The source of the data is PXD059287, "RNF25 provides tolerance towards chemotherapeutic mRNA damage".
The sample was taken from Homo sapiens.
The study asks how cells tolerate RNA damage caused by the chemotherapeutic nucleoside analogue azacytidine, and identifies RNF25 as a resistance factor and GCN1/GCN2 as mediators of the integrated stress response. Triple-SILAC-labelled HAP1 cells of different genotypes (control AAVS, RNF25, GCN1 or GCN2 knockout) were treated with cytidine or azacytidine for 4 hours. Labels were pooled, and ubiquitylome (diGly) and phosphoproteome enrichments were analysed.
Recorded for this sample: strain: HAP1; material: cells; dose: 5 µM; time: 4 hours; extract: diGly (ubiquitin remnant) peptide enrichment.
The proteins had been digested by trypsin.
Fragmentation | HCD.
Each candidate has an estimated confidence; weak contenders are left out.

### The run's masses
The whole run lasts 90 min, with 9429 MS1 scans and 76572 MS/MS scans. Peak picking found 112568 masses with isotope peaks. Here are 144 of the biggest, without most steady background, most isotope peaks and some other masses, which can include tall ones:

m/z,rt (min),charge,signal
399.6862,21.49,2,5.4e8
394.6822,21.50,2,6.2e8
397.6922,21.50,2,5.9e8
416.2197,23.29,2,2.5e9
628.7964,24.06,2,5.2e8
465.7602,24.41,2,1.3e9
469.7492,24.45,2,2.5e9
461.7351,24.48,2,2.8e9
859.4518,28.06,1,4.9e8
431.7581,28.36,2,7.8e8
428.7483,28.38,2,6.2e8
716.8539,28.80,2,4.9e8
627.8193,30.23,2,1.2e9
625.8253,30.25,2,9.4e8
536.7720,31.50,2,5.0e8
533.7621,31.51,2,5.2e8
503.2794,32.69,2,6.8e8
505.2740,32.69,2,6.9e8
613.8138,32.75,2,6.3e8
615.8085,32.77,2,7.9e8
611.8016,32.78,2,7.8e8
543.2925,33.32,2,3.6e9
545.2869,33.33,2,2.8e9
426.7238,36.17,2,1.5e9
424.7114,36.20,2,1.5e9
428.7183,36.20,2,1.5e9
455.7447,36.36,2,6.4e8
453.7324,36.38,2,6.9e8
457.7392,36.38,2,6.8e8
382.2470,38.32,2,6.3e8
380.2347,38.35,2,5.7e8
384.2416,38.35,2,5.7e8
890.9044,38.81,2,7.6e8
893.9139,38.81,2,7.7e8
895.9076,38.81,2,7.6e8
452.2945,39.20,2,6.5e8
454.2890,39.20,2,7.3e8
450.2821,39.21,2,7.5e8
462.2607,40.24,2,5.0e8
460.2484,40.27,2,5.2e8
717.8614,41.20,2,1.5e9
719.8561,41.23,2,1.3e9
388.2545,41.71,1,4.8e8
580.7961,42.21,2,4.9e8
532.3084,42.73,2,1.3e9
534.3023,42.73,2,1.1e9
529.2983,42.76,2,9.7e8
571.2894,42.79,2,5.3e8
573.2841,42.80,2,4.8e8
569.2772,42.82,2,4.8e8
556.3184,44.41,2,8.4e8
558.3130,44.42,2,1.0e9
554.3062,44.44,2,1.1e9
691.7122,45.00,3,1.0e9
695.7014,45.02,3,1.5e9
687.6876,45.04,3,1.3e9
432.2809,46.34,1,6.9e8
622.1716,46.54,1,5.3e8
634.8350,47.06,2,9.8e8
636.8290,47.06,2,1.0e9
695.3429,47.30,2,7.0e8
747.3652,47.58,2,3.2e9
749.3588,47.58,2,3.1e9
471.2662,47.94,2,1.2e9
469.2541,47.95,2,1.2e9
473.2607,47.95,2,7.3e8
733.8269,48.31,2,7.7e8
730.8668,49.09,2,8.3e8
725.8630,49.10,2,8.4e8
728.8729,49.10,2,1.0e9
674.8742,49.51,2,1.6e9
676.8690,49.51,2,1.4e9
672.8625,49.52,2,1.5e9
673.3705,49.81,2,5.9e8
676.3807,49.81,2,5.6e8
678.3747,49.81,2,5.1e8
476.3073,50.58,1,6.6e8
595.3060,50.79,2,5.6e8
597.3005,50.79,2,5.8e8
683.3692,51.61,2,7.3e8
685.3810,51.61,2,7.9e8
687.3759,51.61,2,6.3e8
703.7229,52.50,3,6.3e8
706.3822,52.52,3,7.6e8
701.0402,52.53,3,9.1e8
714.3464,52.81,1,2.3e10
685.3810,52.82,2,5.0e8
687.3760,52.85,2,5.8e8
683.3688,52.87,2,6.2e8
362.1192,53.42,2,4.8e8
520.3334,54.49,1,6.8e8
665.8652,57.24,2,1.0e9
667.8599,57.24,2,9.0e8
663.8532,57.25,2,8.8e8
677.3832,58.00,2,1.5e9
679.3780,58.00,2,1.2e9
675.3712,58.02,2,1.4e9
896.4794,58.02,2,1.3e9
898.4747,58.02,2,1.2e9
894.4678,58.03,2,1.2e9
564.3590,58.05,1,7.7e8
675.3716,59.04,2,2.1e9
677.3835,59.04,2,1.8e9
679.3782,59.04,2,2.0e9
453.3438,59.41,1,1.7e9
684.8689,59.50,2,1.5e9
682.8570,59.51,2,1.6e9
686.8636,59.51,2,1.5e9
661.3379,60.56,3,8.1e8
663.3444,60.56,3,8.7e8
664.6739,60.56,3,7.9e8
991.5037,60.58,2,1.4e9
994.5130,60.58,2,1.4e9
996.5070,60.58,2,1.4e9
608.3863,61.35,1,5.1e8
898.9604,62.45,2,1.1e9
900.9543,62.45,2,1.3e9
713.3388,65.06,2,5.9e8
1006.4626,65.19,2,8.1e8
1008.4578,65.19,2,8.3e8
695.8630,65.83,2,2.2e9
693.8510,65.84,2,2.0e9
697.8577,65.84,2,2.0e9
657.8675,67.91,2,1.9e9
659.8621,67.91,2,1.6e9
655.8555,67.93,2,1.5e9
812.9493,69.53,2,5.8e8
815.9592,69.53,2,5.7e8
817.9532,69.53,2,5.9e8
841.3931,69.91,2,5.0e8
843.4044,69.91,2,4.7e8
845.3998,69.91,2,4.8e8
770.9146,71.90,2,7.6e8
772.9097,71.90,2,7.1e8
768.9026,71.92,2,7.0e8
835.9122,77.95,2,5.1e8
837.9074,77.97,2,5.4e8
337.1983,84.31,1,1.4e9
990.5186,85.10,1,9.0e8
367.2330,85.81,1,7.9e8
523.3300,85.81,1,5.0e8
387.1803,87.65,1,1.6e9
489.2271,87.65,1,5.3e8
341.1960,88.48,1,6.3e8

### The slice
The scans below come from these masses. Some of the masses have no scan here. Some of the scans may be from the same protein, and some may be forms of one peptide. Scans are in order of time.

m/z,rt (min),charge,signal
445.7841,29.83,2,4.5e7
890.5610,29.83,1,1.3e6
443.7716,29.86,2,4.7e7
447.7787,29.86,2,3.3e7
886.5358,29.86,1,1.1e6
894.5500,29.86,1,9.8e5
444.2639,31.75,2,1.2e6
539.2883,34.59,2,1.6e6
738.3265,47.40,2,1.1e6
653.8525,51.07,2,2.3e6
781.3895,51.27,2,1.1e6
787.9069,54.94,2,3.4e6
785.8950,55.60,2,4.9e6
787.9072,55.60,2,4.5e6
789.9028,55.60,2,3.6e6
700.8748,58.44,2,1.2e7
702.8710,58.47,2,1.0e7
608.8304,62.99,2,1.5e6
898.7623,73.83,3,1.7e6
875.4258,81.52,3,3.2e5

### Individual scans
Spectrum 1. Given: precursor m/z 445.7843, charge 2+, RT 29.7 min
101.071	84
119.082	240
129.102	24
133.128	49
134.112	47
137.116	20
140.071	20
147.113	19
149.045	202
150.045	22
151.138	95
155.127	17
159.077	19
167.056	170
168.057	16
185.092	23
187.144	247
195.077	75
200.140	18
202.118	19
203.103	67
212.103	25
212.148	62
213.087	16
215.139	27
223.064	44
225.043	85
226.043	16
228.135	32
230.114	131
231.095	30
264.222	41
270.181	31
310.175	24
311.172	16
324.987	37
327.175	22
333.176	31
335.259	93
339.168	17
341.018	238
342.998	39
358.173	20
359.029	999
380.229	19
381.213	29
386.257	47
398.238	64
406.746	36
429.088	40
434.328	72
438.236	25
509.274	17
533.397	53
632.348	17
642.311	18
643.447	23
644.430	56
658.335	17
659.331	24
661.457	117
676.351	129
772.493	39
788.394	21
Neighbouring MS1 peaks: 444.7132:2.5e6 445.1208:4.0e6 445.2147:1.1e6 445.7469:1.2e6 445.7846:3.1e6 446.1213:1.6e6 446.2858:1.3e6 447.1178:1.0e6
Explained peaks:
151.138  y1 +K[+4.0251]
264.222  y2 +I
335.259  y3 +A
434.328  y4 +V
533.397  y5 +V
661.457  y6 +Q
230.114  b2 +TQ
358.173  b3 +Q
133.128  y1-H2O
134.112  y1-NH3
644.430  y6-NH3
772.493  y7-NH3
212.103  b2-H2O
213.087  b2-NH3
202.118  a2
101.071  imm(Q)
Shortlist:
1. TQQVVAIK[+4.0251]	0.99
From: Serine/threonine-protein kinase 26 (STK26, Q9P289)

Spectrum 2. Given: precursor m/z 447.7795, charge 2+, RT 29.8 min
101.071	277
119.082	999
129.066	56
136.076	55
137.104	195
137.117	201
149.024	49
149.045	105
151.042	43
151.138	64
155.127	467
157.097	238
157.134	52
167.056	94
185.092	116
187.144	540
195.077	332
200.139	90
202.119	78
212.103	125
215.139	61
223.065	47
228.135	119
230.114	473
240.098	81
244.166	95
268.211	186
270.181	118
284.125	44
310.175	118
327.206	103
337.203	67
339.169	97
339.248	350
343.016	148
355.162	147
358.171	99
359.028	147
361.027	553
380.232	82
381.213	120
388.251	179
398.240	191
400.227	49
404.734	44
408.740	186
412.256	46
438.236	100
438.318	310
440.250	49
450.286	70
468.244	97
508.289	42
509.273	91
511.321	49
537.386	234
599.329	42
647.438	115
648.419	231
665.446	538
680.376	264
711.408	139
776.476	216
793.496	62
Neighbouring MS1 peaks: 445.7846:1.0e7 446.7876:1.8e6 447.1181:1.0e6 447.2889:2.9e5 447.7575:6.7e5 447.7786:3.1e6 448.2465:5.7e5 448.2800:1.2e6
Compared with scan 1, this peptide measures about 3.99 Da heavier. Shared peaks include that scan's b2 and b3. Moved by the same mass: scan 1's y1 to 155.127, y2 to 268.211, y3 to 339.248, y4 to 438.318, y5 to 537.386.
Explained peaks:
155.127  y1 +K[+8.0142]
268.211  y2 +I
339.248  y3 +A
438.318  y4 +V
537.386  y5 +V
665.446  y6 +Q
793.496  y7 +Q
230.114  b2 +TQ
358.171  b3 +Q
137.117  y1-H2O
648.419  y6-NH3
776.476  y7-NH3
212.103  b2-H2O
202.119  a2
270.181  int VVA
398.240  int QVVA
101.071  imm(Q)
Shortlist:
1. TQQVVAIK[+8.0142]	0.99
From: Serine/threonine-protein kinase 26 (STK26, Q9P289)

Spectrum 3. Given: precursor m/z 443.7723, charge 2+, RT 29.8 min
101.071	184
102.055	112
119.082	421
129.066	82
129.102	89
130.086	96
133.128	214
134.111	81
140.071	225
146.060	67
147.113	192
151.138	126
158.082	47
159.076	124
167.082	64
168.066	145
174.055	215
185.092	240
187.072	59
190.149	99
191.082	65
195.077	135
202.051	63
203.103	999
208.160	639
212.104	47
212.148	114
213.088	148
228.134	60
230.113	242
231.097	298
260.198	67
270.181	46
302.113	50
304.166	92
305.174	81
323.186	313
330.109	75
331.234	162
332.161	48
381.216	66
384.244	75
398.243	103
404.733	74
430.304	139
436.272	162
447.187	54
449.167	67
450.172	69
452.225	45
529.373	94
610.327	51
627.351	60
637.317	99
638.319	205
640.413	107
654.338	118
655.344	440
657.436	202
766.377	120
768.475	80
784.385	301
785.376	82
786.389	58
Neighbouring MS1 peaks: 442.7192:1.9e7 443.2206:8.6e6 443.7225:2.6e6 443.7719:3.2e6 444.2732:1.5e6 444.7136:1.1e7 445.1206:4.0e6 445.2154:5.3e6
Against scan 1, this peptide measures about 4.02 Da lighter. Shared peaks include that scan's b2. Moved by the same mass: scan 1's y1 to 147.113, y2 to 260.198, y3 to 331.234, y4 to 430.304, y5 to 529.373.
Explained peaks:
147.113  y1 +K
260.198  y2 +I
331.234  y3 +A
430.304  y4 +V
529.373  y5 +V
657.436  y6 +Q
230.113  b2 +TQ
627.351  b6
129.102  y1-H2O
130.086  y1-NH3
640.413  y6-NH3
768.475  y7-NH3
212.104  b2-H2O
213.088  b2-NH3
610.327  b6-NH3
101.071  imm(Q)
Shortlist:
1. TQQVVAIK	0.99
From: Serine/threonine-protein kinase 26 (STK26, Q9P289)

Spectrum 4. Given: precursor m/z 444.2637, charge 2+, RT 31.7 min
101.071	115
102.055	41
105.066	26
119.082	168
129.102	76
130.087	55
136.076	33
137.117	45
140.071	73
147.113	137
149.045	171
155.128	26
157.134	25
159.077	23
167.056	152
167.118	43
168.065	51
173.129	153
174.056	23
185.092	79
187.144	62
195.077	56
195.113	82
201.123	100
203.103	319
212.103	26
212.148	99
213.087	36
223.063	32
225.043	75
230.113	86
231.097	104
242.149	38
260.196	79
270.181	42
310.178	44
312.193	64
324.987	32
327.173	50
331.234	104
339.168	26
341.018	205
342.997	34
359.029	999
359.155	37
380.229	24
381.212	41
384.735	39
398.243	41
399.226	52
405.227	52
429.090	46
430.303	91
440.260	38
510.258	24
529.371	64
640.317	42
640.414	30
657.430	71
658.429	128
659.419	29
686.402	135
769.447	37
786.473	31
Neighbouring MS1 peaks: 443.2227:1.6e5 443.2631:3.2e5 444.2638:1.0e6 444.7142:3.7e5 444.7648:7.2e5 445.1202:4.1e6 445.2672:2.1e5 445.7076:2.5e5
Compared with scan 3, this peptide measures about 0.98 Da heavier. Recurring here: scan 3's y1, y2, y3, y4, y5 and y6. Shifted by that mass: that scan's b2 to 231.097.
Explained peaks:
147.113  y1 +K
260.196  y2 +I
331.234  y3 +A
430.303  y4 +V
529.371  y5 +V
657.430  y6 +Q
786.473  y7 +Q[+0.9840]
231.097  b2 +TQ[+0.9840]
359.155  b3 +Q
129.102  y1-H2O
130.087  y1-NH3
769.447  y7-NH3
213.087  b2-H2O
203.103  a2
270.181  int VVA
398.243  int QVVA
101.071  imm(Q)
Shortlist:
1. TQ[+0.9840]QVVAIK	0.85
2. TQQ[+0.9840]VVAIK	0.15
The doubt is over which residue is modified.
From: Serine/threonine-protein kinase 26 (STK26, Q9P289)

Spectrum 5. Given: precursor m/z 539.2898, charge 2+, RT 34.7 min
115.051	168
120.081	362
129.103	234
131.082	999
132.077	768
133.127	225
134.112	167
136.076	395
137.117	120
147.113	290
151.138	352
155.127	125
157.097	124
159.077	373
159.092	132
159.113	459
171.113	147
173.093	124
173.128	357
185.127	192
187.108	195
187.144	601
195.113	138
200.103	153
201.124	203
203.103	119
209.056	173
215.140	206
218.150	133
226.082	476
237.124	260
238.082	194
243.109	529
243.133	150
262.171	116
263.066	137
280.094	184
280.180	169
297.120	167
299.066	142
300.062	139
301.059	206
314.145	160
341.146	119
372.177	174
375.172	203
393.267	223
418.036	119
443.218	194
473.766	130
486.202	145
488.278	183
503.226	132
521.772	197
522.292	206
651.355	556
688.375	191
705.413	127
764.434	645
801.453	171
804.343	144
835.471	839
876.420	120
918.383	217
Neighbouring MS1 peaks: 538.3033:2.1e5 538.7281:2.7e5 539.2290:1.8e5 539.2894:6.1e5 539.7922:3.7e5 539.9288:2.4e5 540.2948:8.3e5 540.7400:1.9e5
Explained peaks:
151.138  y1 +K[+4.0251]
280.180  y2 +E
393.267  y3 +L
651.355  y5 +EE
764.434  y6 +I
835.471  y7 +A
243.109  b2 +NQ
314.145  b3 +A
133.127  y1-H2O
134.112  y1-NH3
262.171  y2-H2O
226.082  b2-NH3
297.120  b3-NH3
372.177  int IEE
Shortlist:
1. NQAIEELEK[+4.0251]	0.99
From: Serine/threonine-protein kinase 26 (STK26, Q9P289)

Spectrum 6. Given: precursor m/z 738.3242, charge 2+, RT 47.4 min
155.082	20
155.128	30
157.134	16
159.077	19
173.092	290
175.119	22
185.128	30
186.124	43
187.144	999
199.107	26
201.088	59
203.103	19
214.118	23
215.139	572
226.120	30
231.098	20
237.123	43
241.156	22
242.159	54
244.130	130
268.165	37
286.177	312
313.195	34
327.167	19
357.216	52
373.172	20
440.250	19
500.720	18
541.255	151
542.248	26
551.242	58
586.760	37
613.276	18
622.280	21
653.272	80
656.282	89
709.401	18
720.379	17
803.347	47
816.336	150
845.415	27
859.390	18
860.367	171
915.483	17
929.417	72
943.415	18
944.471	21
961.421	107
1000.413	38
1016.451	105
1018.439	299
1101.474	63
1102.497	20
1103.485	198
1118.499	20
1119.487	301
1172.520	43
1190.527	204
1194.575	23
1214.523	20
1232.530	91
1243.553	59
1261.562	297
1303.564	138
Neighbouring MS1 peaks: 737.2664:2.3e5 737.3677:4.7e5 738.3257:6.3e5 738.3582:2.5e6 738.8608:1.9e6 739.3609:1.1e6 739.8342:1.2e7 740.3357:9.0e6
Explained peaks:
175.119  y1 +R
653.272  y4 +SC[+125.0477]Y
816.336  y5 +Y
929.417  y6 +L
1016.451  y7 +S
1103.485  y8 +S
1232.530  y9 +E
1303.564  y10 +A
173.092  b2 +TA
244.130  b3 +A
373.172  b4 +E
1214.523  y9-H2O
155.082  b2-H2O
226.120  b3-H2O
Shortlist:
1. TAAESSLYSC[+125.0477]YR	0.90
From: Ganglioside-induced differentiation-associated protein 2 (GDAP2, Q9NXN4)

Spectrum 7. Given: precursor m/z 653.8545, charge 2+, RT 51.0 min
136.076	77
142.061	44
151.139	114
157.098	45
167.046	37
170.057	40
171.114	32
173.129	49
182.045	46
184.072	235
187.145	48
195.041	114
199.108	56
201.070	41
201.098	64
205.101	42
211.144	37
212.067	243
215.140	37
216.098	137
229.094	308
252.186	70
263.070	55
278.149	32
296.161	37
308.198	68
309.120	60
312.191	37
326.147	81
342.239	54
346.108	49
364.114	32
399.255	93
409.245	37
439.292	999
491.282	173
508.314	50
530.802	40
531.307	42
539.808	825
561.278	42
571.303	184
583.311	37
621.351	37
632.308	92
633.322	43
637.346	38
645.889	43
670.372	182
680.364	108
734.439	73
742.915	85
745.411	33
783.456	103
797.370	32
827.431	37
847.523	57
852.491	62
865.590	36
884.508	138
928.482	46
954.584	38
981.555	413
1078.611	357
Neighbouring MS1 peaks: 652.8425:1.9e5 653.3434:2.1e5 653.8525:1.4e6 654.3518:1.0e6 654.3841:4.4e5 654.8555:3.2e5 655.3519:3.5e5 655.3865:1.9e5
Explained peaks:
151.139  y1 +K[+4.0251]
252.186  y2 +T
399.255  y3 +F
571.303  y5 +GD
670.372  y6 +V
783.456  y7 +L
884.508  y8 +T
981.555  y9 +P
491.282  y9++
1078.611  y10 +P
539.808  y10++
229.094  b2 +NN
326.147  b3 +P
530.802  y10-H2O++
212.067  b2-NH3
309.120  b3-NH3
201.098  a2
157.098  int VG
171.114  int PT-CO
187.145  int TL-CO
199.108  int PT
215.140  int TL
278.149  int PPT-H2O
296.161  int PPT
312.191  int PTL
409.245  int PPTL
508.314  int PPTLV
583.311  int PTLVGD
531.307  y10-H2O++ isotope
Shortlist:
1. NNPPTLVGDFTK[+4.0251]	0.99
From: Serine/threonine-protein kinase 26 (STK26, Q9P289)

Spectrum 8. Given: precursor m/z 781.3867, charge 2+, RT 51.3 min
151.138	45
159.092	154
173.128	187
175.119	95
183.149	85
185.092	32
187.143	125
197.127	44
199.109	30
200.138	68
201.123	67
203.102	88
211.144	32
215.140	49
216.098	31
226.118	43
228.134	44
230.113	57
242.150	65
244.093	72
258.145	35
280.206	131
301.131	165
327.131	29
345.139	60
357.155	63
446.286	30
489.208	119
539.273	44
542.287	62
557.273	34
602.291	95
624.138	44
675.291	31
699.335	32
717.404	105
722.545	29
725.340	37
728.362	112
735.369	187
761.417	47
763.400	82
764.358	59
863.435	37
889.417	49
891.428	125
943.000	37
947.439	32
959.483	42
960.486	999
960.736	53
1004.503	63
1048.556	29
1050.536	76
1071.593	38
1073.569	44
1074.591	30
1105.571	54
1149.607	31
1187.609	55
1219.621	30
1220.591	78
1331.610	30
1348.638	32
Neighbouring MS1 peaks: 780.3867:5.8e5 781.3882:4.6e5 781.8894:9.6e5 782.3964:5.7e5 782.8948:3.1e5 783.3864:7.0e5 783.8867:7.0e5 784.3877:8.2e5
Explained peaks:
280.206  y2 +VR[+6.0201]
735.369  y7
863.435  y8 +Q
960.486  y9 +P
1073.569  y10 +I
1187.609  y11 +N
489.208  b4
602.291  b5 +I
699.335  b6 +P
357.155  b3-H2O
244.093  int GEG
159.092  imm(W)
Shortlist:
1. TSWNIPQPGEGDVR[+6.0201]	0.85
From: 5-formyltetrahydrofolate cyclo-ligase (MTHFS, P49914)

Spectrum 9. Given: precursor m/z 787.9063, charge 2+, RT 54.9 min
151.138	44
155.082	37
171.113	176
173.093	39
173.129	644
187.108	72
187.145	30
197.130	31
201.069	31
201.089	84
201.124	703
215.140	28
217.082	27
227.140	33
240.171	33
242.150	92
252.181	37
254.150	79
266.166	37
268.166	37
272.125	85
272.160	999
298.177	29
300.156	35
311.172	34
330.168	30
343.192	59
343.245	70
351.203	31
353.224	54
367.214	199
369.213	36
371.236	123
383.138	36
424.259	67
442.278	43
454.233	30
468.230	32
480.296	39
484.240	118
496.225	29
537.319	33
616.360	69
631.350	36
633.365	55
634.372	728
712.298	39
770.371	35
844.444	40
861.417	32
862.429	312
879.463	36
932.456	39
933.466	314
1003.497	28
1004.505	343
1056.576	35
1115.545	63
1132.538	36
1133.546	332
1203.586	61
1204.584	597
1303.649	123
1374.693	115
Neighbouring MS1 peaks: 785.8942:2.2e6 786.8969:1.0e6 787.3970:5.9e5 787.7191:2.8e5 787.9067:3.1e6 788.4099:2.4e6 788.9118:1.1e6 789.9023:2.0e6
Explained peaks:
151.138  y1 +K[+4.0251]
266.166  y2 +D
367.214  y3 +T
480.296  y4 +I
537.319  y5 +G
634.372  y6 +P
862.429  y7 +C[+125.0477]
933.466  y8 +A
1004.505  y9 +A
1133.546  y10 +E
1204.584  y11 +A
1303.649  y12 +V
1374.693  y13 +A
201.124  b2 +SI
272.160  b3 +A
616.360  y6-H2O
1115.545  y10-H2O
254.150  b3-H2O
424.259  b5-H2O
173.129  a2
155.082  int PG
171.113  int AV
173.093  int AE-CO
187.145  int IT-CO
197.130  int IT-H2O
201.089  int AE
215.140  int IT
217.082  int TD
242.150  int AVA
268.166  int PGI
272.125  int AEA
300.156  int VAE
330.168  int ITD
369.213  int PGIT
383.138  int C[+125.0477]PG
484.240  int PGITD
496.225  int C[+125.0477]PGI
Shortlist:
1. SIAVAEAAC[+125.0477]PGITDK[+4.0251]	0.90
From: Serine/threonine-protein kinase 26 (STK26, Q9P289)

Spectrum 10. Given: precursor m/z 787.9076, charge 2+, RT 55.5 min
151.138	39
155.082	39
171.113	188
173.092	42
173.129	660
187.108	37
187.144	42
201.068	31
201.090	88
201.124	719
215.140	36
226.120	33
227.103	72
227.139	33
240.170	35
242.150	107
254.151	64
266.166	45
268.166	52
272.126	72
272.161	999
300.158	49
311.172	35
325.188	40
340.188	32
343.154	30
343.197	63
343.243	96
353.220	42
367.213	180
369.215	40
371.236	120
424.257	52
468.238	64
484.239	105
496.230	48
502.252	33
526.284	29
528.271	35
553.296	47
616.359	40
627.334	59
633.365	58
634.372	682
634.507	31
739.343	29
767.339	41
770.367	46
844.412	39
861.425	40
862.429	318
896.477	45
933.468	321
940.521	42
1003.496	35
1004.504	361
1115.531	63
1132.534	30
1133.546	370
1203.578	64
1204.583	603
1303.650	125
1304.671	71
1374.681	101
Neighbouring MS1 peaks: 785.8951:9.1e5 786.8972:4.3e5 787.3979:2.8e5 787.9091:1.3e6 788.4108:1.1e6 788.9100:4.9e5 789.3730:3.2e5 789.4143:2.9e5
Same precursor as scan 9. The peaks in common include that scan's y6, y7, y8, y9, y10, y11, y12 and y13.
Explained peaks:
151.138  y1 +K[+4.0251]
266.166  y2 +D
367.213  y3 +T
634.372  y6 +PGI
862.429  y7 +C[+125.0477]
933.468  y8 +A
1004.504  y9 +A
1133.546  y10 +E
1204.583  y11 +A
1303.650  y12 +V
1374.681  y13 +A
201.124  b2 +SI
272.161  b3 +A
616.359  y6-H2O
844.412  y7-H2O
1115.531  y10-H2O
254.151  b3-H2O
353.220  b4-H2O
424.257  b5-H2O
553.296  b6-H2O
173.129  a2
155.082  int PG
171.113  int AV
187.144  int IT-CO
215.140  int IT
242.150  int AVA
268.166  int PGI
272.126  int AEA
300.158  int VAE
369.215  int PGIT
484.239  int PGITD
Shortlist:
1. SIAVAEAAC[+125.0477]PGITDK[+4.0251]	0.90
From: Serine/threonine-protein kinase 26 (STK26, Q9P289)

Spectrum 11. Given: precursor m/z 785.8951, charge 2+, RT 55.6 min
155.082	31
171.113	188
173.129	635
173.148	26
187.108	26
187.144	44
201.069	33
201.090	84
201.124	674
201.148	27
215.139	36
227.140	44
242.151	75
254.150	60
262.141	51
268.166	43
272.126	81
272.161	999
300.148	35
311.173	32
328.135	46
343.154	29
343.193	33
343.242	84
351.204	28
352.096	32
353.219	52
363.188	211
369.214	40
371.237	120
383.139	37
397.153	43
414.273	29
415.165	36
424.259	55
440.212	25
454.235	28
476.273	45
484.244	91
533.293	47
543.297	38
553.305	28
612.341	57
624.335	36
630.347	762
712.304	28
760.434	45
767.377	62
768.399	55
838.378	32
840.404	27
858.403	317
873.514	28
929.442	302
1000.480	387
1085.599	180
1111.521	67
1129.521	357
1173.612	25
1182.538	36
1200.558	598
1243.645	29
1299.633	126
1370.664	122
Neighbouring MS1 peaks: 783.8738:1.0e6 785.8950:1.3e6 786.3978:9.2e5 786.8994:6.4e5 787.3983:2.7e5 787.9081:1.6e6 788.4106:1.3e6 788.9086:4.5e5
Against scan 9, the neutral mass is about 4.02 Da lighter. Recurring here: that scan's b2 and b3. Moved by the same mass: that scan's y2 to 262.141, y3 to 363.188, y4 to 476.273, y5 to 533.293, y6 to 630.347.
Explained peaks:
262.141  y2 +DK
363.188  y3 +T
476.273  y4 +I
533.293  y5 +G
630.347  y6 +P
858.403  y7 +C[+125.0477]
929.442  y8 +A
1000.480  y9 +A
1129.521  y10 +E
1200.558  y11 +A
1299.633  y12 +V
1370.664  y13 +A
201.124  b2 +SI
272.161  b3 +A
612.341  y6-H2O
1111.521  y10-H2O
1182.538  y11-H2O
254.150  b3-H2O
353.219  b4-H2O
424.259  b5-H2O
553.305  b6-H2O
624.335  b7-H2O
173.129  a2
155.082  int PG
171.113  int AV
187.144  int IT-CO
215.139  int IT
242.151  int AVA
268.166  int PGI
272.126  int AEA
369.214  int PGIT
383.139  int C[+125.0477]PG
397.153  int AC[+125.0477]P
484.244  int PGITD
Shortlist:
1. SIAVAEAAC[+125.0477]PGITDK	0.90
From: Serine/threonine-protein kinase 26 (STK26, Q9P289)

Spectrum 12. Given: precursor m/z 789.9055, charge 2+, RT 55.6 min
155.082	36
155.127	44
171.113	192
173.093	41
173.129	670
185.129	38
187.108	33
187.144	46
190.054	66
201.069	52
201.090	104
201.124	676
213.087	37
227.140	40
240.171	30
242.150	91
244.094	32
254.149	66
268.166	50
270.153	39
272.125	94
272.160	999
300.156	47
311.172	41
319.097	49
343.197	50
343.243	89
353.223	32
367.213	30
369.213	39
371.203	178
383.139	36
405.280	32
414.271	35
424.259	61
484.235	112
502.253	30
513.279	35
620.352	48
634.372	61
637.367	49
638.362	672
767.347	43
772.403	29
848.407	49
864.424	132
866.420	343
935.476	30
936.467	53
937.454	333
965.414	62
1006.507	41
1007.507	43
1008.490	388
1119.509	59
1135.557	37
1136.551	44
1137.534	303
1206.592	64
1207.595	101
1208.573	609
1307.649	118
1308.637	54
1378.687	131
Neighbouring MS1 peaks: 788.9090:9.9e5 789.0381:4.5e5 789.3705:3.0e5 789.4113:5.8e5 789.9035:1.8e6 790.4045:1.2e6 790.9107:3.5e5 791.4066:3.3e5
Relative to scan 11, this peptide measures about 8.02 Da heavier. Shared peaks include scan 11's b2 and b3. Shifted by that mass: scan 11's y2 to 270.153, y3 to 371.203, y6 to 638.362, y7 to 866.420, y8 to 937.454.
Explained peaks:
155.127  y1 +K[+8.0142]
270.153  y2 +D
371.203  y3 +T
638.362  y6 +PGI
866.420  y7 +C[+125.0477]
937.454  y8 +A
1008.490  y9 +A
1137.534  y10 +E
1208.573  y11 +A
1307.649  y12 +V
1378.687  y13 +A
201.124  b2 +SI
272.160  b3 +A
620.352  y6-H2O
848.407  y7-H2O
254.149  b3-H2O
353.223  b4-H2O
424.259  b5-H2O
173.129  a2
155.082  int PG
171.113  int AV
185.129  int IA
242.150  int AVA
268.166  int PGI
272.125  int AEA
300.156  int VAE
369.213  int PGIT
383.139  int C[+125.0477]PG
Shortlist:
1. SIAVAEAAC[+125.0477]PGITDK[+8.0142]	0.90
From: Serine/threonine-protein kinase 26 (STK26, Q9P289)

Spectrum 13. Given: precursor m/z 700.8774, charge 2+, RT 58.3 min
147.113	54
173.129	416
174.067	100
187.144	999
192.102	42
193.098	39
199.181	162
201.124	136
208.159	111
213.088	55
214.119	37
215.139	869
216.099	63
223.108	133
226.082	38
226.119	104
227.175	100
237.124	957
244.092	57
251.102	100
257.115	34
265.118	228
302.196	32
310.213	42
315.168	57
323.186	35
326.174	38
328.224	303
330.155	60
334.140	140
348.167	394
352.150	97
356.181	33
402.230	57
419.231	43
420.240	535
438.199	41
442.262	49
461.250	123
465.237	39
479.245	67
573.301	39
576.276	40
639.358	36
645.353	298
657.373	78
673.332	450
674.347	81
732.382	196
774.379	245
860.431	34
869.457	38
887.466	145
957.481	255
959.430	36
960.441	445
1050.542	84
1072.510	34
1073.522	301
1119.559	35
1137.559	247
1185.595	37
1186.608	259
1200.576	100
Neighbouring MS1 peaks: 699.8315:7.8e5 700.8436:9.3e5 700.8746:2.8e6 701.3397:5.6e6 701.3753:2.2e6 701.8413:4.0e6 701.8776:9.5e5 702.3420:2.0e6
Explained peaks:
208.159  y2 +GK[+4.0251]
323.186  y3 +D
420.240  y4 +P
645.353  y6 +PQ
732.382  y7 +S
960.441  y8 +C[+125.0477]
1073.522  y9 +L
1186.608  y10 +L
215.139  b2 +TL
328.224  b3 +L
402.230  y4-H2O
310.213  b3-H2O
187.144  a2
199.181  int LL-CO
213.088  int PD
226.119  int PQ
227.175  int LL
438.199  int PQPD
Shortlist:
1. TLLLC[+125.0477]SPQPDGK[+4.0251]	0.90
From: tRNA-splicing endonuclease subunit Sen34 (TSEN34, Q9BSV6)

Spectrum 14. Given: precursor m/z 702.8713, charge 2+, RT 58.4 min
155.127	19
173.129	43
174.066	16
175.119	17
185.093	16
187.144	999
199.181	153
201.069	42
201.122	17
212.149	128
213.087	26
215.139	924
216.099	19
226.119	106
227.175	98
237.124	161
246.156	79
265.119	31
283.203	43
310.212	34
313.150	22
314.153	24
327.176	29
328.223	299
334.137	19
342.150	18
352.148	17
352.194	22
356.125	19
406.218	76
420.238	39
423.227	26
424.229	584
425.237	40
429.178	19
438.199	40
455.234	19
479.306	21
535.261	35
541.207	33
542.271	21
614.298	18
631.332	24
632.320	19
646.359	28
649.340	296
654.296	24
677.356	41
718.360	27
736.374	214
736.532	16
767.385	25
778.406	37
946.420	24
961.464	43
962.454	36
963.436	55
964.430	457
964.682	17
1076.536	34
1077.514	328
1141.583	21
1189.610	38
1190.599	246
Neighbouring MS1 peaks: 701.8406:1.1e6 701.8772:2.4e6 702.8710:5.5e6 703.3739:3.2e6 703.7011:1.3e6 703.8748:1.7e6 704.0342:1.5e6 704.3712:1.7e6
Against scan 13, this peptide measures about 3.99 Da heavier. The peaks in common include scan 13's b2 and b3. Shifted by that mass: scan 13's y2 to 212.149, y3 to 327.176, y4 to 424.229, y6 to 649.340, y7 to 736.374.
Explained peaks:
155.127  y1 +K[+8.0142]
212.149  y2 +G
327.176  y3 +D
424.229  y4 +P
649.340  y6 +PQ
736.374  y7 +S
964.430  y8 +C[+125.0477]
1077.514  y9 +L
1190.599  y10 +L
215.139  b2 +TL
328.223  b3 +L
406.218  y4-H2O
535.261  y5-NH3
631.332  y6-H2O
632.320  y6-NH3
718.360  y7-H2O
946.420  y8-H2O
310.212  b3-H2O
187.144  a2
185.093  int SP
199.181  int LL-CO
213.087  int PD
226.119  int PQ
227.175  int LL
313.150  int SPQ
314.153  int LC[+125.0477]-CO
342.150  int LC[+125.0477]
429.178  int LC[+125.0477]S
438.199  int PQPD
455.234  int LLC[+125.0477]
541.207  int C[+125.0477]SPQ
Shortlist:
1. TLLLC[+125.0477]SPQPDGK[+8.0142]	0.90
From: tRNA-splicing endonuclease subunit Sen34 (TSEN34, Q9BSV6)

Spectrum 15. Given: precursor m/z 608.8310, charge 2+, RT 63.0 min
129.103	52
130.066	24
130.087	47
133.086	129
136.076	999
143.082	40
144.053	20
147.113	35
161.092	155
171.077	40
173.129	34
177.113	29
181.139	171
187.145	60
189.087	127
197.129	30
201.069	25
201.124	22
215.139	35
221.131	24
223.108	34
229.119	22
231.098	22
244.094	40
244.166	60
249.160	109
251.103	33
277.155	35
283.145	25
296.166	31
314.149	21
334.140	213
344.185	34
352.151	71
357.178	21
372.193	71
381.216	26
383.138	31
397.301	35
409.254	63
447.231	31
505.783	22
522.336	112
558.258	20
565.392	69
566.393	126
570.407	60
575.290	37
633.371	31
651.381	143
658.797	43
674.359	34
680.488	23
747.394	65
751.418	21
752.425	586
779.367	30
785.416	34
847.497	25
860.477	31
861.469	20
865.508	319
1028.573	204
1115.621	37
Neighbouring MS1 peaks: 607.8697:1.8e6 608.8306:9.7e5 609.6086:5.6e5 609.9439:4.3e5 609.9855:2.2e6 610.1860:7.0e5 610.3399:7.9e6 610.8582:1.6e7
Explained peaks:
181.139  y1 +R[+6.0201]
296.166  y2 +D
409.254  y3 +I
522.336  y4 +L
651.381  y5 +E
752.425  y6 +T
865.508  y7 +L
1028.573  y8 +Y
189.087  b2 +TS
352.151  b3 +Y
633.371  y5-H2O
847.497  y7-H2O
505.783  y8-H2O++
171.077  b2-H2O
334.140  b3-H2O
161.092  a2
187.145  int LT-CO
197.129  int LT-H2O
201.124  int ID-CO
215.139  int LT
223.108  int SY-CO
229.119  int ID
231.098  int TE
249.160  int YL-CO
251.103  int SY
277.155  int YL
136.076  imm(Y)
Shortlist:
1. TSYLTELIDR[+6.0201]	0.99
From: Serine/threonine-protein kinase 26 (STK26, Q9P289) (or a close relative)

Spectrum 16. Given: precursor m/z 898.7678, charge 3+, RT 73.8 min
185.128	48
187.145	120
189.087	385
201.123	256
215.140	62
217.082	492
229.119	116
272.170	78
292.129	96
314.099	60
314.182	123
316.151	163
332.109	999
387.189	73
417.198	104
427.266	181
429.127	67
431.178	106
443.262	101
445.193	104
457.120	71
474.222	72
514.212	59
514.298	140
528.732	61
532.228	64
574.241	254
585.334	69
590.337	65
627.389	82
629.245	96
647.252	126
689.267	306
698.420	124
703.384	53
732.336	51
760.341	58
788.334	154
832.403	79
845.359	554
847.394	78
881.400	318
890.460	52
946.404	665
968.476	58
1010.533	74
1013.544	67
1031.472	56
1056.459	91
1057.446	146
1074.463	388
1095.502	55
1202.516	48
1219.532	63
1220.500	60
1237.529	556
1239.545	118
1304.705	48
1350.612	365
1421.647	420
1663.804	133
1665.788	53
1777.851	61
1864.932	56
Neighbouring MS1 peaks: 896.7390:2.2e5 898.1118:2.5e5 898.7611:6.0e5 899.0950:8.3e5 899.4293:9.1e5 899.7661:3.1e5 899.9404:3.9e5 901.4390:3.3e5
Explained peaks:
574.241  y4
689.267  y5 +D
788.334  y6 +V
845.359  y7 +G
946.404  y8 +T
1074.463  y9 +Q
1237.529  y10 +Y
1350.612  y11 +L
1421.647  y12 +A
832.403  y13++ +K[+114.0429]
217.082  b2 +SE
332.109  b3 +D
445.193  b4 +L
532.228  b5 +S
647.252  b6 +D
760.341  b7 +I
1056.459  y9-H2O
1057.446  y9-NH3
528.732  y9-H2O++
1220.500  y10-NH3
314.099  b3-H2O
514.212  b5-H2O
629.245  b6-H2O
189.087  a2
417.198  a4
732.336  a7
185.128  int IA
201.123  int LS
229.119  int DL
292.129  int YQ
314.182  int K[+114.0429]A
316.151  int DLS
387.189  int SDIA
427.266  int LK[+114.0429]A
431.178  int DLSD
443.262  int SLK[+114.0429]
514.298  int ASLK[+114.0429]
Shortlist:
1. SEDLSDIASLK[+114.0429]ALYQTGVDNC[+125.0477]GR	0.90
From: Ganglioside-induced differentiation-associated protein 2 (GDAP2, Q9NXN4)

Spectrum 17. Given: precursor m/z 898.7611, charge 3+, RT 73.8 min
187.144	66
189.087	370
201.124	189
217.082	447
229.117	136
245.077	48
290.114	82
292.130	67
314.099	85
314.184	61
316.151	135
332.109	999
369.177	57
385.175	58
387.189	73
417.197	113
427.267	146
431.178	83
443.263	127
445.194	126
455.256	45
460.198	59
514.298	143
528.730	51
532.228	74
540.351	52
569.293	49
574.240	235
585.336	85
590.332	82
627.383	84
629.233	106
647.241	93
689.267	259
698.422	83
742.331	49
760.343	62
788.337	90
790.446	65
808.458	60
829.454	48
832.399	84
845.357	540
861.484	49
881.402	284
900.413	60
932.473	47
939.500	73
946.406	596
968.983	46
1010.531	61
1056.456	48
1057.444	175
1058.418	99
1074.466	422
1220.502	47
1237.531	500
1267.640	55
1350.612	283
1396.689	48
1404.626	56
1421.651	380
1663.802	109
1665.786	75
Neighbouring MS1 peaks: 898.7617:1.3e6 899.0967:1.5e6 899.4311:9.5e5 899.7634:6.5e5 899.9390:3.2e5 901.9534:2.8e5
Same precursor as scan 16 and at about the same time. Shared peaks include scan 16's y6, y7, y8, y9, y10, y11, y12 and y13++.
Explained peaks:
460.198  y3 +C[+125.0477]GR
574.240  y4 +N
689.267  y5 +D
788.337  y6 +V
845.357  y7 +G
946.406  y8 +T
1074.466  y9 +Q
1237.531  y10 +Y
1350.612  y11 +L
1421.651  y12 +A
1663.802  y13 +K[+114.0429]
832.399  y13++
217.082  b2 +SE
332.109  b3 +D
445.194  b4 +L
532.228  b5 +S
760.343  b7 +DI
1056.456  y9-H2O
1057.444  y9-NH3
528.730  y9-H2O++
1220.502  y10-NH3
1404.626  y12-NH3
314.099  b3-H2O
742.331  b7-H2O
189.087  a2
417.197  a4
201.124  int LS
229.117  int DL
245.077  int ED
292.130  int YQ
314.184  int K[+114.0429]A
316.151  int DLS
387.189  int SDIA
427.267  int LK[+114.0429]A
431.178  int DLSD
443.263  int SLK[+114.0429]
514.298  int ASLK[+114.0429]
540.351  int LK[+114.0429]AL
590.332  int K[+114.0429]ALY
Shortlist:
1. SEDLSDIASLK[+114.0429]ALYQTGVDNC[+125.0477]GR	0.90
From: Ganglioside-induced differentiation-associated protein 2 (GDAP2, Q9NXN4)

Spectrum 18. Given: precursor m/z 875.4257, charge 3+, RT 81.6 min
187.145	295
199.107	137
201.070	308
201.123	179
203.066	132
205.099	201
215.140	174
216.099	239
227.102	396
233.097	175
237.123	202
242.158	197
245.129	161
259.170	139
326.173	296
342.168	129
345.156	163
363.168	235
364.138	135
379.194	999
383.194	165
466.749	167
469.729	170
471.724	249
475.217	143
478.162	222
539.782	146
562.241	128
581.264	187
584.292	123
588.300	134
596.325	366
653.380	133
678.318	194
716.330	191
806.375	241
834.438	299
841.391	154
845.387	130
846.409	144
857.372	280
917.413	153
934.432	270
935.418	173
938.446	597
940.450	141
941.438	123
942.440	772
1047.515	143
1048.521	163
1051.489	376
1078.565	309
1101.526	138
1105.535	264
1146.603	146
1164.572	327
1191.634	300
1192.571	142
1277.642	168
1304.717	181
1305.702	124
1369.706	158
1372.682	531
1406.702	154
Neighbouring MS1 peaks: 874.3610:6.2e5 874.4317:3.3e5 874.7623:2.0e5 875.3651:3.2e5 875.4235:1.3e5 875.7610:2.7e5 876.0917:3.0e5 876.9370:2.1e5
Explained peaks:
242.158  y2 +SK[+8.0142]
678.318  y6
806.375  y7 +Q
934.432  y8 +Q
1047.515  y9 +I
1146.603  y10 +V
1372.682  y12 +PE
216.099  b2 +NT
363.168  b3 +F
917.413  y8-NH3
345.156  b3-H2O
846.409  b8-H2O
1048.521  y9 isotope
Shortlist:
1. NTFVGTPFWMAPEVIQQSAYDSK[+8.0142]	0.90
From: Serine/threonine-protein kinase 26 (STK26, Q9P289)

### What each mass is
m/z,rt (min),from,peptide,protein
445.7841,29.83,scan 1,TQQVVAIK[+4.0251],STK26
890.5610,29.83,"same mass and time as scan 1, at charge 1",TQQVVAIK[+4.0251],STK26
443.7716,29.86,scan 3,TQQVVAIK,STK26
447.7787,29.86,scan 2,TQQVVAIK[+8.0142],STK26
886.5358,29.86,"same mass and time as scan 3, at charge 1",TQQVVAIK,STK26
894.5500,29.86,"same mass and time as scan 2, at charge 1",TQQVVAIK[+8.0142],STK26
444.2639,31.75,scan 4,TQ[+0.9840]QVVAIK (site uncertain),STK26
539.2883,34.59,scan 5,NQAIEELEK[+4.0251],STK26
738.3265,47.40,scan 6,TAAESSLYSC[+125.0477]YR,GDAP2
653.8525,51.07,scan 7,NNPPTLVGDFTK[+4.0251],STK26
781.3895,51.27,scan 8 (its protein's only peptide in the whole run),TSWNIPQPGEGDVR[+6.0201],MTHFS (rests on one peptide)
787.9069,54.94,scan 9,SIAVAEAAC[+125.0477]PGITDK[+4.0251],STK26
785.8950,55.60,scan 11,SIAVAEAAC[+125.0477]PGITDK,STK26
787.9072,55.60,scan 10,SIAVAEAAC[+125.0477]PGITDK[+4.0251],STK26
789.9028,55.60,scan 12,SIAVAEAAC[+125.0477]PGITDK[+8.0142],STK26
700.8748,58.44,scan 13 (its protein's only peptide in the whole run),TLLLC[+125.0477]SPQPDGK[+4.0251],TSEN34 (rests on one peptide)
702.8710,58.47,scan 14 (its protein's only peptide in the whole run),TLLLC[+125.0477]SPQPDGK[+8.0142],TSEN34 (rests on one peptide)
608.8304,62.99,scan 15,TSYLTELIDR[+6.0201],STK26 (or a close relative)
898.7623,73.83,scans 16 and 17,SEDLSDIASLK[+114.0429]ALYQTGVDNC[+125.0477]GR,GDAP2
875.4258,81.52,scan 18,NTFVGTPFWMAPEVIQQSAYDSK[+8.0142],STK26

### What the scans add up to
- Scans 1, 2, 3, 4, 5, 7, 9, 10, 11, 12, 15 and 18: 6 peptides of Serine/threonine-protein kinase 26 (STK26, Q9P289). These scans cover residues 46-53, 177-199, 234-245, 281-290 and 375-398 of its 416 residues. 1 of the peptides could also come from a close relative.
- Scans 6, 16 and 17: 2 peptides of Ganglioside-induced differentiation-associated protein 2 (GDAP2, Q9NXN4). These scans cover residues 139-150 and 328-350 of its 497 residues.